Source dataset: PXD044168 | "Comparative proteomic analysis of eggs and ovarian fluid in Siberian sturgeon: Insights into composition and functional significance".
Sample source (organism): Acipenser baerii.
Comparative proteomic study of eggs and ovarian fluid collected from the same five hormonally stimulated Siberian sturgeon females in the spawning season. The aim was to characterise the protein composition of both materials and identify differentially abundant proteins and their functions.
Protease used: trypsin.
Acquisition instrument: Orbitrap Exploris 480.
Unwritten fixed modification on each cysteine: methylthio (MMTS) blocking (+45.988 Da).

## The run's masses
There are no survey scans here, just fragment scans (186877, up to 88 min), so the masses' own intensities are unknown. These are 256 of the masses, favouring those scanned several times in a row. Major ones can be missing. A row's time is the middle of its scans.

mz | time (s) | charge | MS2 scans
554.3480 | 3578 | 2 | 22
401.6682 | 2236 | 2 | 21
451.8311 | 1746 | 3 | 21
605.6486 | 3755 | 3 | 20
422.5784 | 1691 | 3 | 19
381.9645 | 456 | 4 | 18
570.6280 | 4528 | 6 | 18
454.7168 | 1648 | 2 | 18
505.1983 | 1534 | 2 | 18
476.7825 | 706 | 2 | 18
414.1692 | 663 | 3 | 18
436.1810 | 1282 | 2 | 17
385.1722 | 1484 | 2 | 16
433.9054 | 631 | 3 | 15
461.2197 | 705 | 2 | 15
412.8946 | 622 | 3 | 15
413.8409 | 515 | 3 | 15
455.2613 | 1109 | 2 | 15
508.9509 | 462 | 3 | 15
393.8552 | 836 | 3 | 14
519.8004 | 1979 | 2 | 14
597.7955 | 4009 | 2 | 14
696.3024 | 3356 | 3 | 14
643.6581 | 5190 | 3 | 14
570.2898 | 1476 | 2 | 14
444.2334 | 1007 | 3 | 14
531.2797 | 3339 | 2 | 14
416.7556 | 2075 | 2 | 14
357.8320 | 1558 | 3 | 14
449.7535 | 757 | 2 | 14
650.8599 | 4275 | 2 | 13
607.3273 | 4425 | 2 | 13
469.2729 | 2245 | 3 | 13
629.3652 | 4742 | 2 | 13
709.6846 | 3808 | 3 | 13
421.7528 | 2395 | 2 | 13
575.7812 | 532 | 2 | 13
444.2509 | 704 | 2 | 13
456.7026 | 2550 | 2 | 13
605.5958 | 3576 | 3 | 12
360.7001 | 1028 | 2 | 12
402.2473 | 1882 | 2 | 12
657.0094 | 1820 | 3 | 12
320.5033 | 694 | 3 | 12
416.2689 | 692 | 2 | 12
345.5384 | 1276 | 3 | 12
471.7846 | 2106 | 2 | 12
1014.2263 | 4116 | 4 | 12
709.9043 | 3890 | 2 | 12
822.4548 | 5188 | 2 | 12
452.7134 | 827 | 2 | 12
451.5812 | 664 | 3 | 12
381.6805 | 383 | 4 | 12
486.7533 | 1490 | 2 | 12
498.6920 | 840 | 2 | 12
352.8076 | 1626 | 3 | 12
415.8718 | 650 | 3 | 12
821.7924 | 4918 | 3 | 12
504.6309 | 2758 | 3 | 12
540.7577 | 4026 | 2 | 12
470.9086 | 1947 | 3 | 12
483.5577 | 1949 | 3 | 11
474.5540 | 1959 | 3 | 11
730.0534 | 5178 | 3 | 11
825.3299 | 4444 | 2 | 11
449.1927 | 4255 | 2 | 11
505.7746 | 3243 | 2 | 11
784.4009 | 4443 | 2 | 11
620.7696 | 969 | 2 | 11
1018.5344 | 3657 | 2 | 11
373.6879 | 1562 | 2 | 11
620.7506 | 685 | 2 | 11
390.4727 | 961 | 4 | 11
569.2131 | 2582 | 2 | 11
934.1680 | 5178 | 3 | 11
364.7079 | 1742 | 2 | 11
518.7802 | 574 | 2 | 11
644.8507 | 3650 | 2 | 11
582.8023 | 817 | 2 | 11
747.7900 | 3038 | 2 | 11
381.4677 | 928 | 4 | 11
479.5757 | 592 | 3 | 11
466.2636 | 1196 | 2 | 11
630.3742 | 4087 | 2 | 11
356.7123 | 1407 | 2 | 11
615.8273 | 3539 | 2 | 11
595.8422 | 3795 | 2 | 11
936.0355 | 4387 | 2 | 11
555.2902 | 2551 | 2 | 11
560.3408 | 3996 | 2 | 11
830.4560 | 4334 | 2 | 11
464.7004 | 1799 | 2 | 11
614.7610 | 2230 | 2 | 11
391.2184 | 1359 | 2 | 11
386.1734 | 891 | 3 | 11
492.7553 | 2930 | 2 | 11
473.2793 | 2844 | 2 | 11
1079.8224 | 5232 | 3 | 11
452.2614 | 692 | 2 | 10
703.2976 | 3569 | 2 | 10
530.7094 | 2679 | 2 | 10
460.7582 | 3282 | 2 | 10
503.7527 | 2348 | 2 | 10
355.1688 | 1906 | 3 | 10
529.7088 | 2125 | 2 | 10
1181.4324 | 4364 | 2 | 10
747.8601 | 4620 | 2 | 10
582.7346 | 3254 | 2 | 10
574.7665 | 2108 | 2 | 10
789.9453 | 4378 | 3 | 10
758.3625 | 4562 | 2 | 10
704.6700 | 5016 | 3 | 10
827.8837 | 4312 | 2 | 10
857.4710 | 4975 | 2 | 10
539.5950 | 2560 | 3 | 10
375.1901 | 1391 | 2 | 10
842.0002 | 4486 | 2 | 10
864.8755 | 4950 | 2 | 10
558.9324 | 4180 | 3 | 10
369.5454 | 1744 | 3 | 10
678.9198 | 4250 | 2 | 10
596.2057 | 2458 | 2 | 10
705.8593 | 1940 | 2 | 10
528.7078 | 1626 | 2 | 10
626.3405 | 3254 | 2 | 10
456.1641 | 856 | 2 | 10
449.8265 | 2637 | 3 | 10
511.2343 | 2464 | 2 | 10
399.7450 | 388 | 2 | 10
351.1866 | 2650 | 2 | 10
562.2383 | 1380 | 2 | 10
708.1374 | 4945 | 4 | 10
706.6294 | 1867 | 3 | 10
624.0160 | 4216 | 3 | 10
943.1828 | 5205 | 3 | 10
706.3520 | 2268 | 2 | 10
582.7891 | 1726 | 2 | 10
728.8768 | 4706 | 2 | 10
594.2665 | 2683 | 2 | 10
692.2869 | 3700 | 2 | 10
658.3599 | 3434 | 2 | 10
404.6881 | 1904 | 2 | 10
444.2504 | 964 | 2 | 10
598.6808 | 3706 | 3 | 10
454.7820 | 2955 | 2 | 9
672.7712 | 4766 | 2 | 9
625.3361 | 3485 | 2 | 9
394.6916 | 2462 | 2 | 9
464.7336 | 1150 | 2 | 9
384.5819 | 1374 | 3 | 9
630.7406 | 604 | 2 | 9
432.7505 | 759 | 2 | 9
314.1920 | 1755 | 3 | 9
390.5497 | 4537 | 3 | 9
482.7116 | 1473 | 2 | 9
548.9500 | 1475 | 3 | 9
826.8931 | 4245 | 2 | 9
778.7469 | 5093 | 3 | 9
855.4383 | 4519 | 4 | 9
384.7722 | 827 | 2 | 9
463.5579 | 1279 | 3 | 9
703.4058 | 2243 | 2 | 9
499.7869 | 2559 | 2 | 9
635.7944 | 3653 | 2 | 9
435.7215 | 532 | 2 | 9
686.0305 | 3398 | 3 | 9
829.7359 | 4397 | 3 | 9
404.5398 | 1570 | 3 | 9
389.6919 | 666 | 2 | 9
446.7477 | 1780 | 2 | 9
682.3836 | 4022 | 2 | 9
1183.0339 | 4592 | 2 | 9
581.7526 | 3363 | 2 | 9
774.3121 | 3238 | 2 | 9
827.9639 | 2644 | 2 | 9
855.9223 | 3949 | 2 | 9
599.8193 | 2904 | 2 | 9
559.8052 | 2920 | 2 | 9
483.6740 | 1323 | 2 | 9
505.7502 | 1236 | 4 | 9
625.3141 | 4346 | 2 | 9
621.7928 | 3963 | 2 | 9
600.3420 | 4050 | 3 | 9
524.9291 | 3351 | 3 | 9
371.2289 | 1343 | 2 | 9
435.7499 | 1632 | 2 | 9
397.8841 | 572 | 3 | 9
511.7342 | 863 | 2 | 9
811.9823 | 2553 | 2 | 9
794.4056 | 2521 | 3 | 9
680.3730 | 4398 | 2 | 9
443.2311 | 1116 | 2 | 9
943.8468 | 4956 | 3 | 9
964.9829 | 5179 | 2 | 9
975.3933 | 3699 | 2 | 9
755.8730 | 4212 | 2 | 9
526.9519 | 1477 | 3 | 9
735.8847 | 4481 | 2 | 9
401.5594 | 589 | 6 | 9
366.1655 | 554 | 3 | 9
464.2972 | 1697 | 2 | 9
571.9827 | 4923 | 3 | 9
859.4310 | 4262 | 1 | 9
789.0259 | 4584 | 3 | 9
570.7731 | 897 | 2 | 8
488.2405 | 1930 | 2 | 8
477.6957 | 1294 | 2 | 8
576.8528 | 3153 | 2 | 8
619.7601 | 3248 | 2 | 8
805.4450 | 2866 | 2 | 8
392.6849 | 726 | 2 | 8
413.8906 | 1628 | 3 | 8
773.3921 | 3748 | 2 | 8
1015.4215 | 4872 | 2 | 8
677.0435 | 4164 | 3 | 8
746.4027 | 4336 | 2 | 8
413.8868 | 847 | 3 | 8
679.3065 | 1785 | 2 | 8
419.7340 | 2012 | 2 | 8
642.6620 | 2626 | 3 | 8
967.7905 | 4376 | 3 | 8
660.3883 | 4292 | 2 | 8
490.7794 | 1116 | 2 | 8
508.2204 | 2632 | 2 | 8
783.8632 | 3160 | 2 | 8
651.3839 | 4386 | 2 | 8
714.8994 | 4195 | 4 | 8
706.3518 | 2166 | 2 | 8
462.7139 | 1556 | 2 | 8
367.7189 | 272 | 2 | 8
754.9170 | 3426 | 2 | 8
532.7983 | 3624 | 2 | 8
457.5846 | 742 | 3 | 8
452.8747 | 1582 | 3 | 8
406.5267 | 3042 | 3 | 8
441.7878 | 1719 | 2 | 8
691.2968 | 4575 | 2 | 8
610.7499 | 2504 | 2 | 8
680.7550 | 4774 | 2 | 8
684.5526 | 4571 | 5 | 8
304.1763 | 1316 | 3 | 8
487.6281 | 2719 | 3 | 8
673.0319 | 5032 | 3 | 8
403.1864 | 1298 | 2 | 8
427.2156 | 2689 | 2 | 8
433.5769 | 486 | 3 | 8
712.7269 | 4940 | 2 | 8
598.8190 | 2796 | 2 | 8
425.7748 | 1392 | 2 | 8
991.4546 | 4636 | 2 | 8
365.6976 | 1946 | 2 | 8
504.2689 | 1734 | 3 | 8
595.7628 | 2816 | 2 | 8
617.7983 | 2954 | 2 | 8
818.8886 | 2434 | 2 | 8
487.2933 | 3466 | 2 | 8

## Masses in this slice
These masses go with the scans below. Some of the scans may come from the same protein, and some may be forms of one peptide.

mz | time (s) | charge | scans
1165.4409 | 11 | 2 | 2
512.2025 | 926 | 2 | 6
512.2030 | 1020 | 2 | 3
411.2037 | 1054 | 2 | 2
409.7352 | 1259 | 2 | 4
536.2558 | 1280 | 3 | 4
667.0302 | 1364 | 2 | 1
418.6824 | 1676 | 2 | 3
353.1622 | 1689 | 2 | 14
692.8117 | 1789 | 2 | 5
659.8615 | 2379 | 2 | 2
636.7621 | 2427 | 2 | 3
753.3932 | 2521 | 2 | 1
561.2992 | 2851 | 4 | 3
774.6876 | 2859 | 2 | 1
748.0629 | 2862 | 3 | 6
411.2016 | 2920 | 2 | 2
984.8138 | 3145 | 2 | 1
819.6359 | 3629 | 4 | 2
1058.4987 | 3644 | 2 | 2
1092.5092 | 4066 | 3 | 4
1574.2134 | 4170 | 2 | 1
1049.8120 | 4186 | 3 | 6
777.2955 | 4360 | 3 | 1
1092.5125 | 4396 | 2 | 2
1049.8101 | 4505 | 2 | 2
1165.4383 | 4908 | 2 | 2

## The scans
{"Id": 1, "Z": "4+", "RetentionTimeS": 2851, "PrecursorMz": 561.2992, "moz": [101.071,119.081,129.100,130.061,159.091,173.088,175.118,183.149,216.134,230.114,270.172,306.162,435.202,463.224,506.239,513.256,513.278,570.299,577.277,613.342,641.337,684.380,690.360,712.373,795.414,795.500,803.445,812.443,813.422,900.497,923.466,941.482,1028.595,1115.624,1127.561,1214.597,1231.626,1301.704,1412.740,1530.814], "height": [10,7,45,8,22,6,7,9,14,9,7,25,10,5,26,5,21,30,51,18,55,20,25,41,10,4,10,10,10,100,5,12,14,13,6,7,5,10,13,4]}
Plausible peptides: {"RLQDGAATQWSKPLLAAEMR": "confident"}
Matched peaks: 900.497 y8+, 641.337 b6+, 577.277 y5+, 712.373 b7+, 570.299 b5+, 506.239 y4+, 690.360 y6+, 306.162 y2+, 159.091 imm W, 513.278 b4+, 684.380 a7+, 613.342 a6+, 216.134 internal SK, 1028.595 y9+, 1412.740 y12-NH3+, 1115.624 y10+, 941.482 b9+, 435.202 y3+, 101.071 imm Q, 1301.704 y11+, 795.414 b8-H2O+, 813.422 b8+, 803.445 y7+, 230.114 internal TQ, 175.118 y1+, 1214.597 b11+, 1127.561 b10+, 923.466 b9-H2O+, 1530.814 y13+

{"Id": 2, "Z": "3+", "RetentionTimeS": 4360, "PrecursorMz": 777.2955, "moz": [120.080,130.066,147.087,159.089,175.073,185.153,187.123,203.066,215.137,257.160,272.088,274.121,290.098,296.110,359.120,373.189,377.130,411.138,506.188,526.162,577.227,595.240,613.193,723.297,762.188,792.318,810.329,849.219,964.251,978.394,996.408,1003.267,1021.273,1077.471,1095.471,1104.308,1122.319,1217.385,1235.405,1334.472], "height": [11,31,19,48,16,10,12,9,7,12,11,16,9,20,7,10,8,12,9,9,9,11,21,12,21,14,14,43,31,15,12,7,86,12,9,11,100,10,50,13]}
Plausible peptides: {"SSDSFAQSWVITGDSCSDDCK": "confident"}
Matched peaks: 1122.319 y10+, 1021.273 y9+, 1235.405 y11+, 159.089 imm W, 849.219 y7+, 964.251 y8+, 613.193 y5+, 762.188 y6+, 296.110 y2+, 175.073 b2+, 274.121 internal SW, 978.394 b9-H2O+, 810.329 b8+, 792.318 b8-H2O+, 1334.472 y12+, 411.138 y3+, 996.408 b9+, 723.297 b7+, 1077.471 b10-H2O+, 595.240 b6+, 1104.308 y10-H2O+, 120.080 imm F, 272.088 b3-H2O+, 1217.385 y11-H2O+, 373.189 internal SWV, 1095.471 b10+, 506.188 b5-H2O+, 526.162 y4+, 577.227 b6-H2O+, 290.098 b3+, 203.066 internal SD, 377.130 b4+, 359.120 b4-H2O+, 1003.267 y9-H2O+

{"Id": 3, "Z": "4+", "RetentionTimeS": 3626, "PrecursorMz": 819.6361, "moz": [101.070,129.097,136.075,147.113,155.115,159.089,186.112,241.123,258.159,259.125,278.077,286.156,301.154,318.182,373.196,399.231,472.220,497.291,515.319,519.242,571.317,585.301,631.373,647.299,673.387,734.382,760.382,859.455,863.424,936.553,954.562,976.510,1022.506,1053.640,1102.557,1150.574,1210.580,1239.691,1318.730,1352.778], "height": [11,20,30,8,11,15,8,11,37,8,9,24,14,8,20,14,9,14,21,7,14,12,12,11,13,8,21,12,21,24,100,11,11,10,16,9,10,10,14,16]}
Plausible peptides: {"KTQNVYELQEDGVQGVCQTSYVIQEDQK": "probable"}
Matched peaks: 136.075 imm Y, 863.424 b7+, 760.382 y6+, 571.317 b5+, 859.455 y7+, 101.070 imm Q, 976.510 b8+, 1022.506 y8+, 647.299 y5+, 147.113 y1+, 734.382 b6+, 519.242 y4+
Another precursor seems to contribute: WVLDAVPAIGTPSALK (2+), giving 286.156 b2+, 515.319 y5+, 585.301 b5+, 673.387 y7+, 954.562 y10+, 1239.691 y13+, 1352.778 y14+

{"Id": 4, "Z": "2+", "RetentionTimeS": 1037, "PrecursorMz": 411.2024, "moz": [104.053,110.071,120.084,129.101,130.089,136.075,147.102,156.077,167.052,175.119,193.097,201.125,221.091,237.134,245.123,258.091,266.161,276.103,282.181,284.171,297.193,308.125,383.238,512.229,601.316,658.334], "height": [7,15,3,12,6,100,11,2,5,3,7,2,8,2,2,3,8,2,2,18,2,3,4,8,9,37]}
Plausible peptides: {"YGSMVHK": "confident"}
Matched peaks: 136.075 imm Y, 658.334 y6+, 284.171 y2+, 110.071 imm H, 129.101 y1-H2O+, 601.316 y5+, 221.091 b2+, 266.161 y2-H2O+, 104.053 imm M, 193.097 a2+, 383.238 y3+, 258.091 internal GSM-H2O, 308.125 b3+, 237.134 internal VH, 276.103 internal GSM

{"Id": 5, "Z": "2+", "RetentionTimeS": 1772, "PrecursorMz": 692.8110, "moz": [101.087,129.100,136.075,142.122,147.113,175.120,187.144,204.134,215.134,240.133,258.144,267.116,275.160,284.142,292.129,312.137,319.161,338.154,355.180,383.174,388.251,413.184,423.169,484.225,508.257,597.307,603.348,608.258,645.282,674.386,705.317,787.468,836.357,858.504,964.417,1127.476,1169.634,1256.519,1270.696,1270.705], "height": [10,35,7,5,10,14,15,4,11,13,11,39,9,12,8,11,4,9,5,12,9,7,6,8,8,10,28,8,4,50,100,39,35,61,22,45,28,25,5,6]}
Plausible peptides: {"KEYQMPGGCVAR": "confident"}
Matched peaks: 705.317 y7+, 1127.476 y10+, 836.357 y8+, 1256.519 y11+, 964.417 y9+, 175.120 y1+, 240.133 b2-H2O+, 258.144 b2+, 608.258 y6+, 136.075 imm Y, 423.169 internal YQM

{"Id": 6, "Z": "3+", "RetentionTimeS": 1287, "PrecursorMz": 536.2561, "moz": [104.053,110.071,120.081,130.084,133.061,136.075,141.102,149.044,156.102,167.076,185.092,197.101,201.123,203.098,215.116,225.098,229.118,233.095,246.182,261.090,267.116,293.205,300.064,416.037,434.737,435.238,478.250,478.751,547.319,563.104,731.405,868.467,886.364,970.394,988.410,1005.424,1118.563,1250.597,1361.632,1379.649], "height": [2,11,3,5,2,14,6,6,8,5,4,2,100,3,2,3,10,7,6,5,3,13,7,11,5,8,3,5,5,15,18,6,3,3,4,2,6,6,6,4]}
Plausible peptides: {"DIEMYSHGQATQVK": "probable"}
Matched peaks: 201.123 a2+, 731.405 y7+, 136.075 imm Y, 110.071 imm H, 229.118 b2+, 233.095 internal EM-CO, 868.467 y8+, 1118.563 y10+, 246.182 y2+, 434.737 y8++, 261.090 internal EM, 225.098 internal SH, 478.250 y9++, 104.053 imm M

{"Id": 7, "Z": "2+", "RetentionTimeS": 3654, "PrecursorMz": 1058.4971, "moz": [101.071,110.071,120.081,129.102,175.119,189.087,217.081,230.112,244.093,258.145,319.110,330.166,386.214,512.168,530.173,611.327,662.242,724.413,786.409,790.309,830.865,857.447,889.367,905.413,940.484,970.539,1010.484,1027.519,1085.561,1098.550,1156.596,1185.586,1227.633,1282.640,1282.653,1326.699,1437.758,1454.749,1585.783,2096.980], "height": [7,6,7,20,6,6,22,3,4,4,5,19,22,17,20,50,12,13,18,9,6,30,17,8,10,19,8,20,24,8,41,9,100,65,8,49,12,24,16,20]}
Plausible peptides: {"ADQDTMQVAADIATSSHVQK": "probable"}
Matched peaks: 1227.633 y12+, 1326.699 y13+, 1156.596 y11+, 857.447 y8+, 1085.561 y10+, 1454.749 y14+, 217.081 internal DT, 129.102 y1-H2O+, 970.539 y9+, 786.409 y7+, 889.367 b8+, 1585.783 y15+, 1437.758 y14-NH3+, 662.242 b6+, 790.309 b7+, 101.071 imm Q, 189.087 internal TS, 110.071 imm H, 244.093 internal DQ, 258.145 y2-NH3+

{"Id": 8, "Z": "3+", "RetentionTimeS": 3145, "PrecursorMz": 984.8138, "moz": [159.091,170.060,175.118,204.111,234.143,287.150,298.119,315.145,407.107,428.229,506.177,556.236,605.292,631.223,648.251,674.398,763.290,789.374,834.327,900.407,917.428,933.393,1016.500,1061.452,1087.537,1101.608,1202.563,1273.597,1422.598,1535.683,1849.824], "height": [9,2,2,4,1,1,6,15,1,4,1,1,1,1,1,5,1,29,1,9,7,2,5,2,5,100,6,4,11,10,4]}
Plausible peptides: {"WQICADAVQPSNQESKMTLFNRALR": "probable"}
Matched peaks: 315.145 b2+, 159.091 imm W, 298.119 b2-NH3+, 428.229 b3+, 933.393 b8+, 1061.452 b9+, 175.118 y1+, 834.327 b7+, 287.150 a2+, 763.290 b6+

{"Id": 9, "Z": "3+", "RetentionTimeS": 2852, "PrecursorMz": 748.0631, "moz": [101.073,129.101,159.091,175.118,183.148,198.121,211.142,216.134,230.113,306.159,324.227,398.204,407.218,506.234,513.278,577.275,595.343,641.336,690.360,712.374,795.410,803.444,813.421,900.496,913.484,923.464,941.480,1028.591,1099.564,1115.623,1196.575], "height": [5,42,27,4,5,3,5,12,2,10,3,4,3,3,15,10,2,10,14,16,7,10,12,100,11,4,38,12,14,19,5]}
The same neutral mass as scan 1, at another charge and at about the same time. Recurring here: scan 1's y2+, y4+, y5+, y6+, y7+, y8+, y9+ and y10+.
Plausible peptides: {"RLQDGAATQWSKPLLAAEMR": "confident"}
Matched peaks: 900.496 y8+, 941.480 b9+, 159.091 imm W, 1115.623 y10+, 712.374 b7+, 513.278 b4+, 690.360 y6+, 813.421 b8+, 216.134 internal SK, 1028.591 y9+, 913.484 a9+, 641.336 b6+, 306.159 y2+, 803.444 y7+, 577.275 y5+, 795.410 b8-H2O+, 1196.575 b11-H2O+, 183.148 internal PL-CO, 211.142 internal PL, 175.118 y1+, 923.464 b9-H2O+, 506.234 y4+, 407.218 b8++, 324.227 internal PLL, 198.121 internal SK-H2O, 230.113 internal TQ, 595.343 internal PLLAAE

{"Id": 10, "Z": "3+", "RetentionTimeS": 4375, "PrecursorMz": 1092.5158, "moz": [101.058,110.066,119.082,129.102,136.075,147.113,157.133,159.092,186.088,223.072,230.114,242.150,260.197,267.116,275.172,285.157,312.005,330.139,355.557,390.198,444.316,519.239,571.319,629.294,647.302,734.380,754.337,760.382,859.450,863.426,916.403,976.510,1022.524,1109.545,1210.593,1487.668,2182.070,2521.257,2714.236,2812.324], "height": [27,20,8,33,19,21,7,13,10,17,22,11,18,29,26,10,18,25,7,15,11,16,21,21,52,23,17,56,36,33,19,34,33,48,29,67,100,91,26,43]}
The same neutral mass as scan 3, in a different charge state, but 12 min later. Shared peaks include that scan's b7+, b8+, y1+, y4+, y5+, y6+, y7+ and y8+.
Plausible peptides: {"KTQNVYELQEDGVQGVCQTSYVIQEDQK": "confident"}
Matched peaks: 1487.668 y12+, 760.382 y6+, 647.302 y5+, 1109.545 y9+, 859.450 y7+, 976.510 b8+, 129.102 y1-H2O+, 863.426 b7+, 1022.524 y8+, 1210.593 y10+, 275.172 y2+, 734.380 b6+, 230.114 internal TQ, 629.294 y5-H2O+, 147.113 y1+, 571.319 b5+, 136.075 imm Y, 519.239 y4+, 390.198 y3+, 242.150 internal LQ, 285.157 internal GVQ, 186.088 internal QG

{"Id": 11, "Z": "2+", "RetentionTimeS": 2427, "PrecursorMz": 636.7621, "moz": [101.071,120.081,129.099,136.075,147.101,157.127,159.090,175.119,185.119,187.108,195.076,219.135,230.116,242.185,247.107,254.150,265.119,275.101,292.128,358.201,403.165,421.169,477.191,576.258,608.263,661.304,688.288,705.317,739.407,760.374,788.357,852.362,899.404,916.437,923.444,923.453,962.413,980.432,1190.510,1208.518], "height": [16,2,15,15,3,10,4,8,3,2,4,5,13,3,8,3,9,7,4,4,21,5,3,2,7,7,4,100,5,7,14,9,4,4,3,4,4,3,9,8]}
Compared with scan 5, this peptide measures about 112.10 Da lighter. Recurring here: scan 5's y1+, y6+ and y7+.
Plausible peptides: {"EYQM[Oxidation]PGGCVAR": "probable"}
Matched peaks: 705.317 y7+, 403.165 b3-H2O+, 101.071 imm Q, 136.075 imm Y, 788.357 y8-CH4SO+, 265.119 a2+, 175.119 y1+, 608.263 y6+, 275.101 b2-H2O+, 421.169 b3+, 292.128 internal YQ, 688.288 y7-NH3+, 477.191 y4-NH3+

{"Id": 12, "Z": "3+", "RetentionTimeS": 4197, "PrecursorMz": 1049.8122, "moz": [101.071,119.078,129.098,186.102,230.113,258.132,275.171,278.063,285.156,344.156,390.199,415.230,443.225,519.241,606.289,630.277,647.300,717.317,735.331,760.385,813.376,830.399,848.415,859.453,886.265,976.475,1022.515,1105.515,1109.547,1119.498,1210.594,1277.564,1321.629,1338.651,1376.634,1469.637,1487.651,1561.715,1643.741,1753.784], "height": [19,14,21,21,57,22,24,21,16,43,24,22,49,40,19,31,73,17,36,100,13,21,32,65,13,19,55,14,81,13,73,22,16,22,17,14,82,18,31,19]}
Against scan 3, this peptide measures about 128.10 Da lighter. Shared peaks include that scan's y4+, y5+, y6+, y7+ and y8+. Moved by the same mass: that scan's b5+ to 443.225 (b4+ here), b6+ to 606.289 (b5+ here), b7+ to 735.331 (b6+ here), b8+ to 848.415 (b7+ here).
Plausible peptides: {"TQNVYELQEDGVQGVCQTSYVIQEDQK": "confident"}
Matched peaks: 760.385 y6+, 1487.651 y12+, 1109.547 y9+, 647.300 y5+, 1210.594 y10+, 859.453 y7+, 230.113 b2+, 1022.515 y8+, 443.225 b4+, 344.156 b3+, 519.241 y4+, 735.331 b6+, 848.415 b7+, 630.277 y5-NH3+, 1643.741 y14+, 390.199 y3+, 275.171 y2+, 1277.564 b11+, 415.230 a4+, 1338.651 y11+, 830.399 b7-H2O+, 278.063 internal CQ, 101.071 imm Q, 1753.784 y15-H2O+, 606.289 b5+, 976.475 b8+, 1561.715 b14+, 1376.634 b12+, 717.317 b6-H2O+, 285.156 internal GVQ, 1321.629 y11-NH3+, 1469.637 y12-H2O+, 1105.515 b9+, 813.376 y14-H2O++

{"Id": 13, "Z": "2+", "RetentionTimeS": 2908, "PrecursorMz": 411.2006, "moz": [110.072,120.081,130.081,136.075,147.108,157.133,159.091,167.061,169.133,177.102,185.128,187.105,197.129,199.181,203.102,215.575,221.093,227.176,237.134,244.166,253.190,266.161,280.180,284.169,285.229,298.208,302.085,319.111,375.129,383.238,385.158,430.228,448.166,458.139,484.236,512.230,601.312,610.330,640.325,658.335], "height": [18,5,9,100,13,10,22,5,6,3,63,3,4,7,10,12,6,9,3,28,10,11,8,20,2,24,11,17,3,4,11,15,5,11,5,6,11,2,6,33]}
Same precursor as scan 4, but 31 min later. Recurring here: that scan's b2+, y2+, y3+, y5+ and y6+.
Plausible peptides: {"YGSMVHK": "probable"}
Matched peaks: 136.075 imm Y, 658.335 y6+, 284.169 y2+, 110.072 imm H, 601.312 y5+, 266.161 y2-H2O+, 640.325 y6-H2O+, 221.093 b2+, 383.238 y3+

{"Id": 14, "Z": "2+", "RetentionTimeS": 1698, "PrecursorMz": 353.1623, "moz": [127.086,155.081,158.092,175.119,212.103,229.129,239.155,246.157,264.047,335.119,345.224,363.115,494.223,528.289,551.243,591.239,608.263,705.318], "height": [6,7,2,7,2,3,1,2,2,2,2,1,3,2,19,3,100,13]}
Plausible peptides: {"PGGCVAR": "confident"}
Matched peaks: 608.263 y6+, 551.243 y5+, 705.318 prec+, 175.119 y1+, 155.081 b2+, 127.086 a2+, 229.129 y2-NH3+, 591.239 y6-NH3+, 494.223 y4+, 345.224 y3+, 212.103 b3+, 264.047 internal GGC, 246.157 y2+, 158.092 y1-NH3+, 363.115 internal GGCV

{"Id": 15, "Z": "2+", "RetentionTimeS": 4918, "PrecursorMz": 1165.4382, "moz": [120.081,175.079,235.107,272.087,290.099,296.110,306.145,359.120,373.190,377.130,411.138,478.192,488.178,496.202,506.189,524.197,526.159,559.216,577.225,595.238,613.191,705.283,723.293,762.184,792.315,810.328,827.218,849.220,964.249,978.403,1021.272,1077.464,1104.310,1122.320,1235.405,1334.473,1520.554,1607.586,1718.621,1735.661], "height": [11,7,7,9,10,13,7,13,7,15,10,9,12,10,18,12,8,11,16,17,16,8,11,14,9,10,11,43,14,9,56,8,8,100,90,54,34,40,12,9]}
Same neutral mass as scan 2, in a different charge state, but 9 min later. Recurring here: that scan's y5+, y6+, y7+, y8+, y9+, y10+, y11+ and y12+.
Plausible peptides: {"SSDSFAQSWVITGDSCSDDCK": "confident"}
Matched peaks: 1122.320 y10+, 1235.405 y11+, 1021.272 y9+, 1334.473 y12+, 849.220 y7+, 1607.586 y14+, 1520.554 y13+, 506.189 b5-H2O+, 595.238 b6+, 613.191 y5+, 577.225 b6-H2O+, 377.130 b4+, 964.249 y8+, 762.184 y6+, 296.110 y2+, 359.120 b4-H2O+, 524.197 b5+, 1718.621 y15-NH3+, 120.081 imm F, 723.293 b7+, 810.328 b8+, 496.202 a5+, 290.099 b3+, 411.138 y3+, 792.315 b8-H2O+, 272.087 b3-H2O+, 978.403 b9-H2O+, 1735.661 y15+, 526.159 y4+, 1104.310 y10-H2O+, 705.283 b7-H2O+, 1077.464 b10-H2O+, 306.145 internal SFA, 235.107 internal SF, 373.190 internal SWV

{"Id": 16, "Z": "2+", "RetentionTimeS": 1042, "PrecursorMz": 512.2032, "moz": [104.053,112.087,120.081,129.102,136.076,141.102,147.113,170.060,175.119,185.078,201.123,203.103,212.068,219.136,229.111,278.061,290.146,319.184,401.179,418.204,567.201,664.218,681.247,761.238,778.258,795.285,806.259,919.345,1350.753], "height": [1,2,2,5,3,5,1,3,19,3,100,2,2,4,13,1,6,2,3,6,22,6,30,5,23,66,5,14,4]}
Plausible peptides: {"DLNNCQDR": "confident"}
Matched peaks: 201.123 a2+, 795.285 y6+, 681.247 y5+, 778.258 y6-NH3+, 567.201 y4+, 175.119 y1+, 418.204 y3+, 290.146 y2+, 664.218 y5-NH3+, 401.179 y3-NH3+, 112.087 imm R-NH3, 278.061 internal CQ

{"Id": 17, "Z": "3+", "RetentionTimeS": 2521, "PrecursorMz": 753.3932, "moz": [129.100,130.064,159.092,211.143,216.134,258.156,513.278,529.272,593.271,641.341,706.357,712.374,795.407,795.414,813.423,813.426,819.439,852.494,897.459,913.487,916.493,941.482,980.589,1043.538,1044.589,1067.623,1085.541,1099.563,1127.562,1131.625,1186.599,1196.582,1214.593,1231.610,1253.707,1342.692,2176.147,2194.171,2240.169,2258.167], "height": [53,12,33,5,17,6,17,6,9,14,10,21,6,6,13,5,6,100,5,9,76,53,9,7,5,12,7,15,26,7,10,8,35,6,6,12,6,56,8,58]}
Compared with scan 1, the neutral mass is about 15.99 Da heavier. The peaks in common include scan 1's b4+, b6+, b7+, b8+, b9+, b10+ and b11+. Moved by the same mass: that scan's y5+ to 593.271, y6+ to 706.357, y7+ to 819.439, y8+ to 916.493, y9+ to 1044.589.
Plausible peptides: {"RLQDGAATQWSKPLLAAEM[Oxidation]R": "confident"}
Matched peaks: 852.494 y8-CH4SO+, 916.493 y8+, 2258.167 prec+, 941.482 b9+, 1214.593 b11+, 159.092 imm W, 1127.562 b10+, 712.374 b7+, 513.278 b4+, 216.134 internal SK, 1099.563 a10+, 641.341 b6+, 813.423 b8+, 1067.623 y10-CH4SO+, 1342.692 b12+, 706.357 y6+, 1186.599 a11+, 913.487 a9+, 980.589 y9-CH4SO+, 593.271 y5+, 1196.582 b11-H2O+, 1131.625 y10+, 258.156 y2-CH4SO+, 795.414 b8-H2O+, 819.439 y7+, 1253.707 y11-CH4SO+, 529.272 y5-CH4SO+, 1044.589 y9+, 211.143 internal PL

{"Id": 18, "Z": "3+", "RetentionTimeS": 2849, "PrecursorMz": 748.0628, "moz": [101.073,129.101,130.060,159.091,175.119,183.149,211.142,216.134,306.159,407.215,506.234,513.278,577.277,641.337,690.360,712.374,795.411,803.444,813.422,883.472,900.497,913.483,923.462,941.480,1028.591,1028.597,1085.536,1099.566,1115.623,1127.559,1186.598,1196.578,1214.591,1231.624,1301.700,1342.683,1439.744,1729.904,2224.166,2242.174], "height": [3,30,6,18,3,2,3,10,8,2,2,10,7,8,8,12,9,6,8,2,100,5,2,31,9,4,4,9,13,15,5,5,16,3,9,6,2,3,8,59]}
The same precursor as scan 9 and at about the same time. Shared peaks include that scan's y2+, y4+, y5+, y6+, y7+, y8+, y9+ and y10+.
Plausible peptides: {"RLQDGAATQWSKPLLAAEMR": "confident"}
Matched peaks: 900.497 y8+, 2242.174 prec+, 941.480 b9+, 159.091 imm W, 1214.591 b11+, 1127.559 b10+, 1115.623 y10+, 712.374 b7+, 216.134 internal SK, 513.278 b4+, 1099.566 a10+, 1301.700 y11+, 1028.591 y9+, 795.411 b8-H2O+, 690.360 y6+, 641.337 b6+, 813.422 b8+, 306.159 y2+, 577.277 y5+, 803.444 y7+, 1342.683 b12+, 913.483 a9+, 1186.598 a11+, 1196.578 b11-H2O+, 175.119 y1+, 1729.904 y16+, 211.142 internal PL, 883.472 y8-NH3+, 183.149 internal PL-CO, 923.462 b9-H2O+, 407.215 b8++, 506.234 y4+, 1439.744 b13+

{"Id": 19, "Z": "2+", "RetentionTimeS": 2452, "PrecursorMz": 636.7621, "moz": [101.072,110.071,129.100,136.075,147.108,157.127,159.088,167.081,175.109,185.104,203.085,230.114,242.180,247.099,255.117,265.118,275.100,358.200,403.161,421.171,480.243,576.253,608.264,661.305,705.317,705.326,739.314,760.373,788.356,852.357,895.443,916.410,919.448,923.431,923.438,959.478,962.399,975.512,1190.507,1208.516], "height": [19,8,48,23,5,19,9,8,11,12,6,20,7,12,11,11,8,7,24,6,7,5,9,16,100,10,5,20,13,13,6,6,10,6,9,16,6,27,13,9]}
The same precursor as scan 11 and at about the same time. The peaks in common include scan 11's b3+, y6+ and y7+.
Plausible peptides: {"EYQM[Oxidation]PGGCVAR": "probable"}
Matched peaks: 705.317 y7+, 403.161 b3-H2O+, 136.075 imm Y, 101.072 imm Q, 852.357 y8+, 788.356 y8-CH4SO+, 265.118 a2+, 608.264 y6+, 275.100 b2-H2O+, 916.410 y9-CH4SO+, 421.171 b3+

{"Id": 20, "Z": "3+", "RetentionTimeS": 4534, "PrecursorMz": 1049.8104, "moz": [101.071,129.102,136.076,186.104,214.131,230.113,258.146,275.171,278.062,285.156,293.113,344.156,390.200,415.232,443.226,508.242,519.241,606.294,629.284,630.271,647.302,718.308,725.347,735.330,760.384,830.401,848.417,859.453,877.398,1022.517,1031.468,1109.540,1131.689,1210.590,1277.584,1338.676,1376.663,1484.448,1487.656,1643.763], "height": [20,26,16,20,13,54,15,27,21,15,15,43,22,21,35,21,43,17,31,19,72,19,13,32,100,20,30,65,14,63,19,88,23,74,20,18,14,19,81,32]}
The same precursor as scan 12, but 6 min later. The peaks in common include scan 12's y6+, y7+, y8+, y9+, y10+, y11+, y12+ and y14+.
Plausible peptides: {"TQNVYELQEDGVQGVCQTSYVIQEDQK": "confident"}
Matched peaks: 760.384 y6+, 1109.540 y9+, 1487.656 y12+, 1210.590 y10+, 647.302 y5+, 859.453 y7+, 1022.517 y8+, 230.113 b2+, 344.156 b3+, 519.241 y4+, 443.226 b4+, 1643.763 y14+, 735.330 b6+, 629.284 y5-H2O+, 848.417 b7+, 275.171 y2+, 129.102 y1-H2O+, 390.200 y3+, 278.062 internal CQ, 415.232 a4+, 1277.584 b11+, 101.071 imm Q, 830.401 b7-H2O+, 630.271 y5-NH3+, 718.308 b6-NH3+, 1338.676 y11+, 606.294 b5+, 136.076 imm Y, 258.146 y2-NH3+, 285.156 internal GVQ, 293.113 internal YE, 877.398 y15-H2O++

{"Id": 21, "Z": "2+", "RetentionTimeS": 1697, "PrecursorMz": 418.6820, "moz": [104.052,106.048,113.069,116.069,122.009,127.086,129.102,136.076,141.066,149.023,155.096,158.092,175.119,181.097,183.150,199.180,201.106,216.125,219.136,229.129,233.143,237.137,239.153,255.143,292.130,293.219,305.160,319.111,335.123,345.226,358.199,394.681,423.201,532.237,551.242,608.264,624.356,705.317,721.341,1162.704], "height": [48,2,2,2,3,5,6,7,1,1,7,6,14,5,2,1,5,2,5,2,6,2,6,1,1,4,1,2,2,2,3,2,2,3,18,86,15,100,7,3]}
Compared with scan 14, this peptide measures about 131.04 Da heavier. The peaks in common include scan 14's y1+, y3+, y5+ and y6+.
Plausible peptides: {"MPGGCVAR": "confident"}
Matched peaks: 705.317 y7+, 608.264 y6+, 104.052 imm M, 551.242 y5+, 175.119 y1+, 158.092 y1-NH3+, 201.106 a2+, 345.226 y3+, 229.129 y2-NH3+

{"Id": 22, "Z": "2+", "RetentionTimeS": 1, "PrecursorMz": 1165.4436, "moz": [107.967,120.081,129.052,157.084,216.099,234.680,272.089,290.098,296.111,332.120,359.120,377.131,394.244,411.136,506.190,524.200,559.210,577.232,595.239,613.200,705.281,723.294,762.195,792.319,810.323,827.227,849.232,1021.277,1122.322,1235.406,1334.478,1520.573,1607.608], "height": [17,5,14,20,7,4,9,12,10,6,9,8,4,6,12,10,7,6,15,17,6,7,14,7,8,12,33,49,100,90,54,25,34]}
The same neutral mass as scan 2, at another charge, but 73 min earlier. Shared peaks include scan 2's y3+, y5+, y6+, y7+, y9+, y10+, y11+ and y12+.
Plausible peptides: {"SSDSFAQSWVITGDSCSDDCK": "confident"}
Matched peaks: 1122.322 y10+, 1235.406 y11+, 1334.478 y12+, 1021.277 y9+, 1607.608 y14+, 849.232 y7+, 1520.573 y13+, 613.200 y5+, 595.239 b6+, 762.195 y6+, 506.190 b5-H2O+, 290.098 b3+, 296.111 y2+, 524.200 b5+, 359.120 b4-H2O+, 272.089 b3-H2O+, 810.323 b8+, 377.131 b4+, 792.319 b8-H2O+, 216.099 internal QS, 723.294 b7+, 411.136 y3+, 705.281 b7-H2O+, 577.232 b6-H2O+, 120.081 imm F

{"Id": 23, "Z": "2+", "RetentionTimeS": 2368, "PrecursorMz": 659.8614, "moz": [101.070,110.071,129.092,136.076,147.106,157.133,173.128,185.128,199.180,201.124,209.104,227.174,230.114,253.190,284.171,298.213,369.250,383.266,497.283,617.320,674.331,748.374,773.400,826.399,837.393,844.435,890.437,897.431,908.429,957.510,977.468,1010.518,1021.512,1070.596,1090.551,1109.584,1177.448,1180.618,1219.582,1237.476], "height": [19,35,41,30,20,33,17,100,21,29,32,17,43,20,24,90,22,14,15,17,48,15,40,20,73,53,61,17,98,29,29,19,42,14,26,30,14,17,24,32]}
Plausible peptides: {"IALLAYGSM[Oxidation]VHK": "confident"}
Matched peaks: 185.128 b2+, 908.429 y8+, 298.213 b3+, 837.393 y7+, 844.435 y8-CH4SO+, 674.331 y6+, 1021.512 y9+, 110.071 imm H, 157.133 a2+, 136.076 imm Y, 957.510 y9-CH4SO+, 284.171 y2+, 369.250 internal ALLA, 199.180 internal LL-CO, 227.174 internal LL, 1070.596 y10-CH4SO+

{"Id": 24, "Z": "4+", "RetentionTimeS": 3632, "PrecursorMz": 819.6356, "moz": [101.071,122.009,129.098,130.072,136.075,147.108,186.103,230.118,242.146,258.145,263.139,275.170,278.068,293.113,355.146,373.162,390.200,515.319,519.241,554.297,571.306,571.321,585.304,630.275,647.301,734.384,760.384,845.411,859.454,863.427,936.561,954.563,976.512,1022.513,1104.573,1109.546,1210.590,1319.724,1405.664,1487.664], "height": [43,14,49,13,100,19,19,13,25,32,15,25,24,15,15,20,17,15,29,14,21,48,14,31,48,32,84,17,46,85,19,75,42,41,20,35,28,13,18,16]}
The same precursor as scan 3 and at about the same time. Recurring here: that scan's b6+, b7+, b8+, y4+, y5+, y6+, y7+ and y8+.
Plausible peptides: {"KTQNVYELQEDGVQGVCQTSYVIQEDQK": "confident"}
Matched peaks: 136.075 imm Y, 863.427 b7+, 760.384 y6+, 647.301 y5+, 571.321 b5+, 859.454 y7+, 101.071 imm Q, 976.512 b8+, 1022.513 y8+, 1109.546 y9+, 258.145 y2-NH3+, 734.384 b6+, 630.275 y5-NH3+, 519.241 y4+, 1210.590 y10+, 275.170 y2+, 1104.573 b9+, 1405.664 b12+, 845.411 b15++, 390.200 y3+, 1487.664 y12+, 263.139 internal VY, 293.113 internal YE, 554.297 b5-NH3+

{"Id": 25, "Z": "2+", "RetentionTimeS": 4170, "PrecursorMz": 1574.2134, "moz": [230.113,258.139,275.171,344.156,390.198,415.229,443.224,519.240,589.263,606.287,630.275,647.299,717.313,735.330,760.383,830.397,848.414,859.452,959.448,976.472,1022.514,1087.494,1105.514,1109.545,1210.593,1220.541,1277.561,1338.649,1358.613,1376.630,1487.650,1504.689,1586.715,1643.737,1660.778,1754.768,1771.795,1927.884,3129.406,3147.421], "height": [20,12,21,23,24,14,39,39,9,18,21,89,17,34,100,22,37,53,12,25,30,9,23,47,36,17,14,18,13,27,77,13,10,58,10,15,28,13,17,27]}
The same neutral mass as scan 12, at another charge and at about the same time. Recurring here: that scan's y6+, y7+, y8+, y9+, y10+, y11+, y12+ and y14+.
Plausible peptides: {"TQNVYELQEDGVQGVCQTSYVIQEDQK": "confident"}
Matched peaks: 760.383 y6+, 647.299 y5+, 1487.650 y12+, 1643.737 y14+, 859.452 y7+, 1109.545 y9+, 443.224 b4+, 519.240 y4+, 848.414 b7+, 1210.593 y10+, 735.330 b6+, 1022.514 y8+, 1771.795 y15+, 1376.630 b12+, 3147.421 prec+, 976.472 b8+, 390.198 y3+, 344.156 b3+, 1105.514 b9+, 830.397 b7-H2O+, 630.275 y5-NH3+, 275.171 y2+, 230.113 b2+, 606.287 b5+, 1338.649 y11+, 1220.541 b10+, 717.313 b6-H2O+, 1754.768 y15-NH3+, 415.229 a4+, 1277.561 b11+, 1504.689 b13+, 1358.613 b12-H2O+, 1927.884 y17+, 959.448 b8-NH3+, 1660.778 b15+, 1586.715 y13+, 589.263 b5-NH3+, 1087.494 b9-H2O+

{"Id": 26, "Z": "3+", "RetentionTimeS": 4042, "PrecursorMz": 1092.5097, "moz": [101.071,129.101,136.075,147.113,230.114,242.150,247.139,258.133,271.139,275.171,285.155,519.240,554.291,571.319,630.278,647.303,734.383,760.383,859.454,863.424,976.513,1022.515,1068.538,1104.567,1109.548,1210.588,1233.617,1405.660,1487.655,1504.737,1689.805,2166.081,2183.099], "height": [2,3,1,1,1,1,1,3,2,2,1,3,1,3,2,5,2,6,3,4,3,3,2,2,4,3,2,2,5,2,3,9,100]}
Same neutral mass as scan 24, in a different charge state, but 7 min later. The peaks in common include that scan's y4+, y5+, y6+, y7+, y8+, y9+, y10+ and y12+.
Plausible peptides: {"KTQNVYELQEDGVQGVCQTSYVIQEDQK": "confident"}
Matched peaks: 760.383 y6+, 647.303 y5+, 1487.655 y12+, 1109.548 y9+, 863.424 b7+, 859.454 y7+, 1022.515 y8+, 1210.588 y10+, 976.513 b8+, 129.101 y1-H2O+, 1689.805 b15+, 571.319 b5+, 519.240 y4+, 630.278 y5-NH3+, 1104.567 b9+, 101.071 imm Q, 1504.737 b13+, 734.383 b6+, 275.171 y2+, 1405.660 b12+, 1233.617 b10+, 285.155 internal GVQ, 136.075 imm Y, 554.291 b5-NH3+, 147.113 y1+

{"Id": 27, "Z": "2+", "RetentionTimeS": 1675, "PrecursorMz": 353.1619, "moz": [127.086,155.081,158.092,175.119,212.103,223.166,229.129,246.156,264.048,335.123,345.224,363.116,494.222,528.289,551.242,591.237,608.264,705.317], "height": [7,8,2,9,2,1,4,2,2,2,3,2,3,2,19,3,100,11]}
Same precursor as scan 14 and at about the same time. Recurring here: that scan's b2+, b3+, y1+, y2+, y3+, y4+, y5+ and y6+.
Plausible peptides: {"PGGCVAR": "confident"}
Matched peaks: 608.264 y6+, 551.242 y5+, 705.317 prec+, 175.119 y1+, 155.081 b2+, 127.086 a2+, 229.129 y2-NH3+, 591.237 y6-NH3+, 494.222 y4+, 345.224 y3+, 264.048 internal GGC, 212.103 b3+, 158.092 y1-NH3+, 363.116 internal GGCV, 246.156 y2+

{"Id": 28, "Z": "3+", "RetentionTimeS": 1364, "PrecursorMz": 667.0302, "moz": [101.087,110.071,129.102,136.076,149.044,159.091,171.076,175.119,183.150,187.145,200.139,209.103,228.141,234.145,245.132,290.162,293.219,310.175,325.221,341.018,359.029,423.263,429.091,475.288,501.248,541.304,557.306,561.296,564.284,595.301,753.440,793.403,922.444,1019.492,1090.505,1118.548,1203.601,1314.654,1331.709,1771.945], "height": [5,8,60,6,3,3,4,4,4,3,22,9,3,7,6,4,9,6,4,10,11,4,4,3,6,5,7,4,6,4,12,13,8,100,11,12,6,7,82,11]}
Plausible peptides: {"NIKNSPVKVPETQFQNR": "confident"}
Matched peaks: 1019.492 y8+, 200.139 a2+, 793.403 y6+, 1118.548 y9+, 753.440 b7+, 1771.945 y15+, 922.444 y7+, 557.306 b5+, 501.248 y8-H2O++, 564.284 y4+, 175.119 y1+, 325.221 internal PVK

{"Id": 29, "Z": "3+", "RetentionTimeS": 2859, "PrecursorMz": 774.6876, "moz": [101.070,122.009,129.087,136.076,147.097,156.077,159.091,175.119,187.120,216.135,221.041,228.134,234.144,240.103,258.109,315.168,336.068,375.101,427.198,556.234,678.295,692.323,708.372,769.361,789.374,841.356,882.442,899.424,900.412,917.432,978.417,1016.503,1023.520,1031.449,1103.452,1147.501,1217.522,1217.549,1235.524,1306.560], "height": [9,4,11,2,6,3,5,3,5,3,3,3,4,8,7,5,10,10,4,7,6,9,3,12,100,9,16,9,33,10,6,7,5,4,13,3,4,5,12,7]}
Plausible peptides: {"EQSKWQICADAVQPSNQESK": "probable"}
Matched peaks: 789.374 y7+, 900.412 y8-NH3+, 882.442 b7-H2O+, 1235.524 b10+, 769.361 b6-H2O+, 917.432 y8+, 336.068 internal CAD, 692.323 y6+, 101.070 imm Q, 899.424 y8-H2O+, 1016.503 y9+, 1306.560 b11+, 258.109 b2+, 556.234 internal PSNQE, 159.091 imm W, 234.144 y2+, 1031.449 b8-H2O+, 1217.522 b10-H2O+, 221.041 internal CA, 216.135 y2-H2O+, 228.134 internal VQ

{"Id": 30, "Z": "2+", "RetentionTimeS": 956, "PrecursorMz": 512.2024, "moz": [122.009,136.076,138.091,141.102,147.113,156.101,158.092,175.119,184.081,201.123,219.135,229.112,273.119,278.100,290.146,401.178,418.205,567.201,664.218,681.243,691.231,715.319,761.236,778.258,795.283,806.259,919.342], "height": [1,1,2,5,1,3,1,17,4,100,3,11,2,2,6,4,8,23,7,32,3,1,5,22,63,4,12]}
The same precursor as scan 16. Shared peaks include that scan's y1+, y2+, y3+, y4+, y5+ and y6+.
Plausible peptides: {"DLNNCQDR": "confident"}
Matched peaks: 201.123 a2+, 795.283 y6+, 681.243 y5+, 567.201 y4+, 778.258 y6-NH3+, 175.119 y1+, 418.205 y3+, 664.218 y5-NH3+, 290.146 y2+, 401.178 y3-NH3+, 273.119 y2-NH3+, 158.092 y1-NH3+

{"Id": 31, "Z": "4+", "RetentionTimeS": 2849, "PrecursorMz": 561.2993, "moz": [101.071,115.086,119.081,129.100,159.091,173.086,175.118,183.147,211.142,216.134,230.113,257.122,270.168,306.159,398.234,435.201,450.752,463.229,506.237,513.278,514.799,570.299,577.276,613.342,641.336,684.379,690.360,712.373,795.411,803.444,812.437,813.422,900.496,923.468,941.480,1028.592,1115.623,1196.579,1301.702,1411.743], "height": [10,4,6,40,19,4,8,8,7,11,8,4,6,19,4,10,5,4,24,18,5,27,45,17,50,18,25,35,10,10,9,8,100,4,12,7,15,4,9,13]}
The same precursor as scan 1 and at about the same time. Shared peaks include scan 1's y4+, y5+, y6+, y7+, y8+, y9+, y10+ and y11+.
Plausible peptides: {"RLQDGAATQWSKPLLAAEMR": "confident"}
Matched peaks: 900.496 y8+, 641.336 b6+, 577.276 y5+, 712.373 b7+, 570.299 b5+, 690.360 y6+, 506.237 y4+, 306.159 y2+, 159.091 imm W, 684.379 a7+, 513.278 b4+, 613.342 a6+, 1115.623 y10+, 1411.743 y12-H2O+, 941.480 b9+, 216.134 internal SK, 803.444 y7+, 435.201 y3+, 795.411 b8-H2O+, 101.071 imm Q, 1301.702 y11+, 183.147 internal PL-CO, 813.422 b8+, 175.118 y1+, 230.113 internal TQ, 1028.592 y9+, 211.142 internal PL, 450.752 y8++, 514.799 y9++, 923.468 b9-H2O+, 1196.579 b11-H2O+

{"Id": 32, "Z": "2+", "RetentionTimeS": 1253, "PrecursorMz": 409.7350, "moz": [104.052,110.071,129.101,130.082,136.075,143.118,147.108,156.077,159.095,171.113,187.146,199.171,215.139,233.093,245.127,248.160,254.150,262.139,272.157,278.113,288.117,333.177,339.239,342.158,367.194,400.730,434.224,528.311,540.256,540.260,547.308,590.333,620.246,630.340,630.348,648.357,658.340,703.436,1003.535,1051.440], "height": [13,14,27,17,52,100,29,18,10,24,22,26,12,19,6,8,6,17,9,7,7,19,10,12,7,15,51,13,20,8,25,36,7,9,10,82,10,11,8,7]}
Plausible peptides: {"GLTLTADK": "confident"}
Matched peaks: 143.118 a2+, 648.357 y6+, 434.224 y4+, 129.101 y1-H2O+, 547.308 y5+, 171.113 b2+, 187.146 internal LT-CO, 333.177 y3+, 262.139 y2+, 400.730 prec-H2O++, 215.139 internal LT, 630.348 y6-H2O+, 272.157 b3+, 288.117 internal TAD, 254.150 b3-H2O+

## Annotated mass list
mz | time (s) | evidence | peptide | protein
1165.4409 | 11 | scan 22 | SSDSFAQSWVITGDSCSDDCK | a variant or close relative of Vitellogenin-like (A0AAD8G1Q3)
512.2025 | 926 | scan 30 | DLNNCQDR | a variant or close relative of Vitellogenin-like (A0AAD8G1Q3)
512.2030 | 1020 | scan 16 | DLNNCQDR | a variant or close relative of Vitellogenin-like (A0AAD8G1Q3)
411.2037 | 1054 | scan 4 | YGSMVHK | a variant or close relative of Vitellogenin-like (A0AAD8G1Q3)
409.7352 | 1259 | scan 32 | GLTLTADK | a variant or close relative of Vitellogenin-like (A0AAD8G1Q3)
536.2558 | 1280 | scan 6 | DIEMYSHGQATQVK | a variant or close relative of Vitellogenin-like (A0AAD8G1Q3)
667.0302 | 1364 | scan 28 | NIKNSPVKVPETQFQNR | a variant or close relative of Vitellogenin-like (A0AAD8G1Q3)
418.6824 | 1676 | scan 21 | MPGGCVAR | a variant or close relative of Vitellogenin-like (A0AAD8G1Q3)
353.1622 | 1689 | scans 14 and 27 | PGGCVAR | a variant or close relative of Vitellogenin-like (A0AAD8G1Q3)
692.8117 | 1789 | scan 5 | KEYQMPGGCVAR | a variant or close relative of Vitellogenin-like (A0AAD8G1Q3)
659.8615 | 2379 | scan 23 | IALLAYGSM[Oxidation]VHK | a variant or close relative of Vitellogenin-like (A0AAD8G1Q3)
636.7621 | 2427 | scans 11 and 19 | EYQM[Oxidation]PGGCVAR | a variant or close relative of Vitellogenin-like (A0AAD8G1Q3)
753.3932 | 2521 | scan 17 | RLQDGAATQWSKPLLAAEM[Oxidation]R | a variant or close relative of Vitellogenin-like (A0AAD8G1Q3)
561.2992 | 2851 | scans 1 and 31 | RLQDGAATQWSKPLLAAEMR | a variant or close relative of Vitellogenin-like (A0AAD8G1Q3)
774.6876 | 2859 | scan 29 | EQSKWQICADAVQPSNQESK | a variant or close relative of Vitellogenin-like (A0AAD8G1Q3)
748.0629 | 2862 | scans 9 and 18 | RLQDGAATQWSKPLLAAEMR | a variant or close relative of Vitellogenin-like (A0AAD8G1Q3)
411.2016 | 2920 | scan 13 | YGSMVHK | a variant or close relative of Vitellogenin-like (A0AAD8G1Q3)
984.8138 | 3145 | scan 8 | WQICADAVQPSNQESKMTLFNRALR | a variant or close relative of Vitellogenin-like (A0AAD8G1Q3)
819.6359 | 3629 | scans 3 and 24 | KTQNVYELQEDGVQGVCQTSYVIQEDQK | a variant or close relative of Vitellogenin-like (A0AAD8G1Q3)
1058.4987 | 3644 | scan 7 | ADQDTMQVAADIATSSHVQK | a variant or close relative of Vitellogenin-like (A0AAD8G1Q3)
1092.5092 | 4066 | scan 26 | KTQNVYELQEDGVQGVCQTSYVIQEDQK | a variant or close relative of Vitellogenin-like (A0AAD8G1Q3)
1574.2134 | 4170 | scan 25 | TQNVYELQEDGVQGVCQTSYVIQEDQK | a variant or close relative of Vitellogenin-like (A0AAD8G1Q3)
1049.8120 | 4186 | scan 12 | TQNVYELQEDGVQGVCQTSYVIQEDQK | a variant or close relative of Vitellogenin-like (A0AAD8G1Q3)
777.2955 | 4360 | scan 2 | SSDSFAQSWVITGDSCSDDCK | a variant or close relative of Vitellogenin-like (A0AAD8G1Q3)
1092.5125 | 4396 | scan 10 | KTQNVYELQEDGVQGVCQTSYVIQEDQK | a variant or close relative of Vitellogenin-like (A0AAD8G1Q3)
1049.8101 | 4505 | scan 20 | TQNVYELQEDGVQGVCQTSYVIQEDQK | a variant or close relative of Vitellogenin-like (A0AAD8G1Q3)
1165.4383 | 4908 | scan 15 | SSDSFAQSWVITGDSCSDDCK | a variant or close relative of Vitellogenin-like (A0AAD8G1Q3)

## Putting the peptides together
- Scans 1, 2, 3, 4, 5, 6, 7, 8, 9, 10, 11, 12, 13, 14, 15, 16, 17, 18, 19, 20, 21, 22, 23, 24, 25, 26, 27, 28, 29, 30, 31 and 32: 17 peptides of Vitellogenin-like (AOXY_G13922, A0AAD8G1Q3, Acipenser oxyrinchus) or of its close relatives.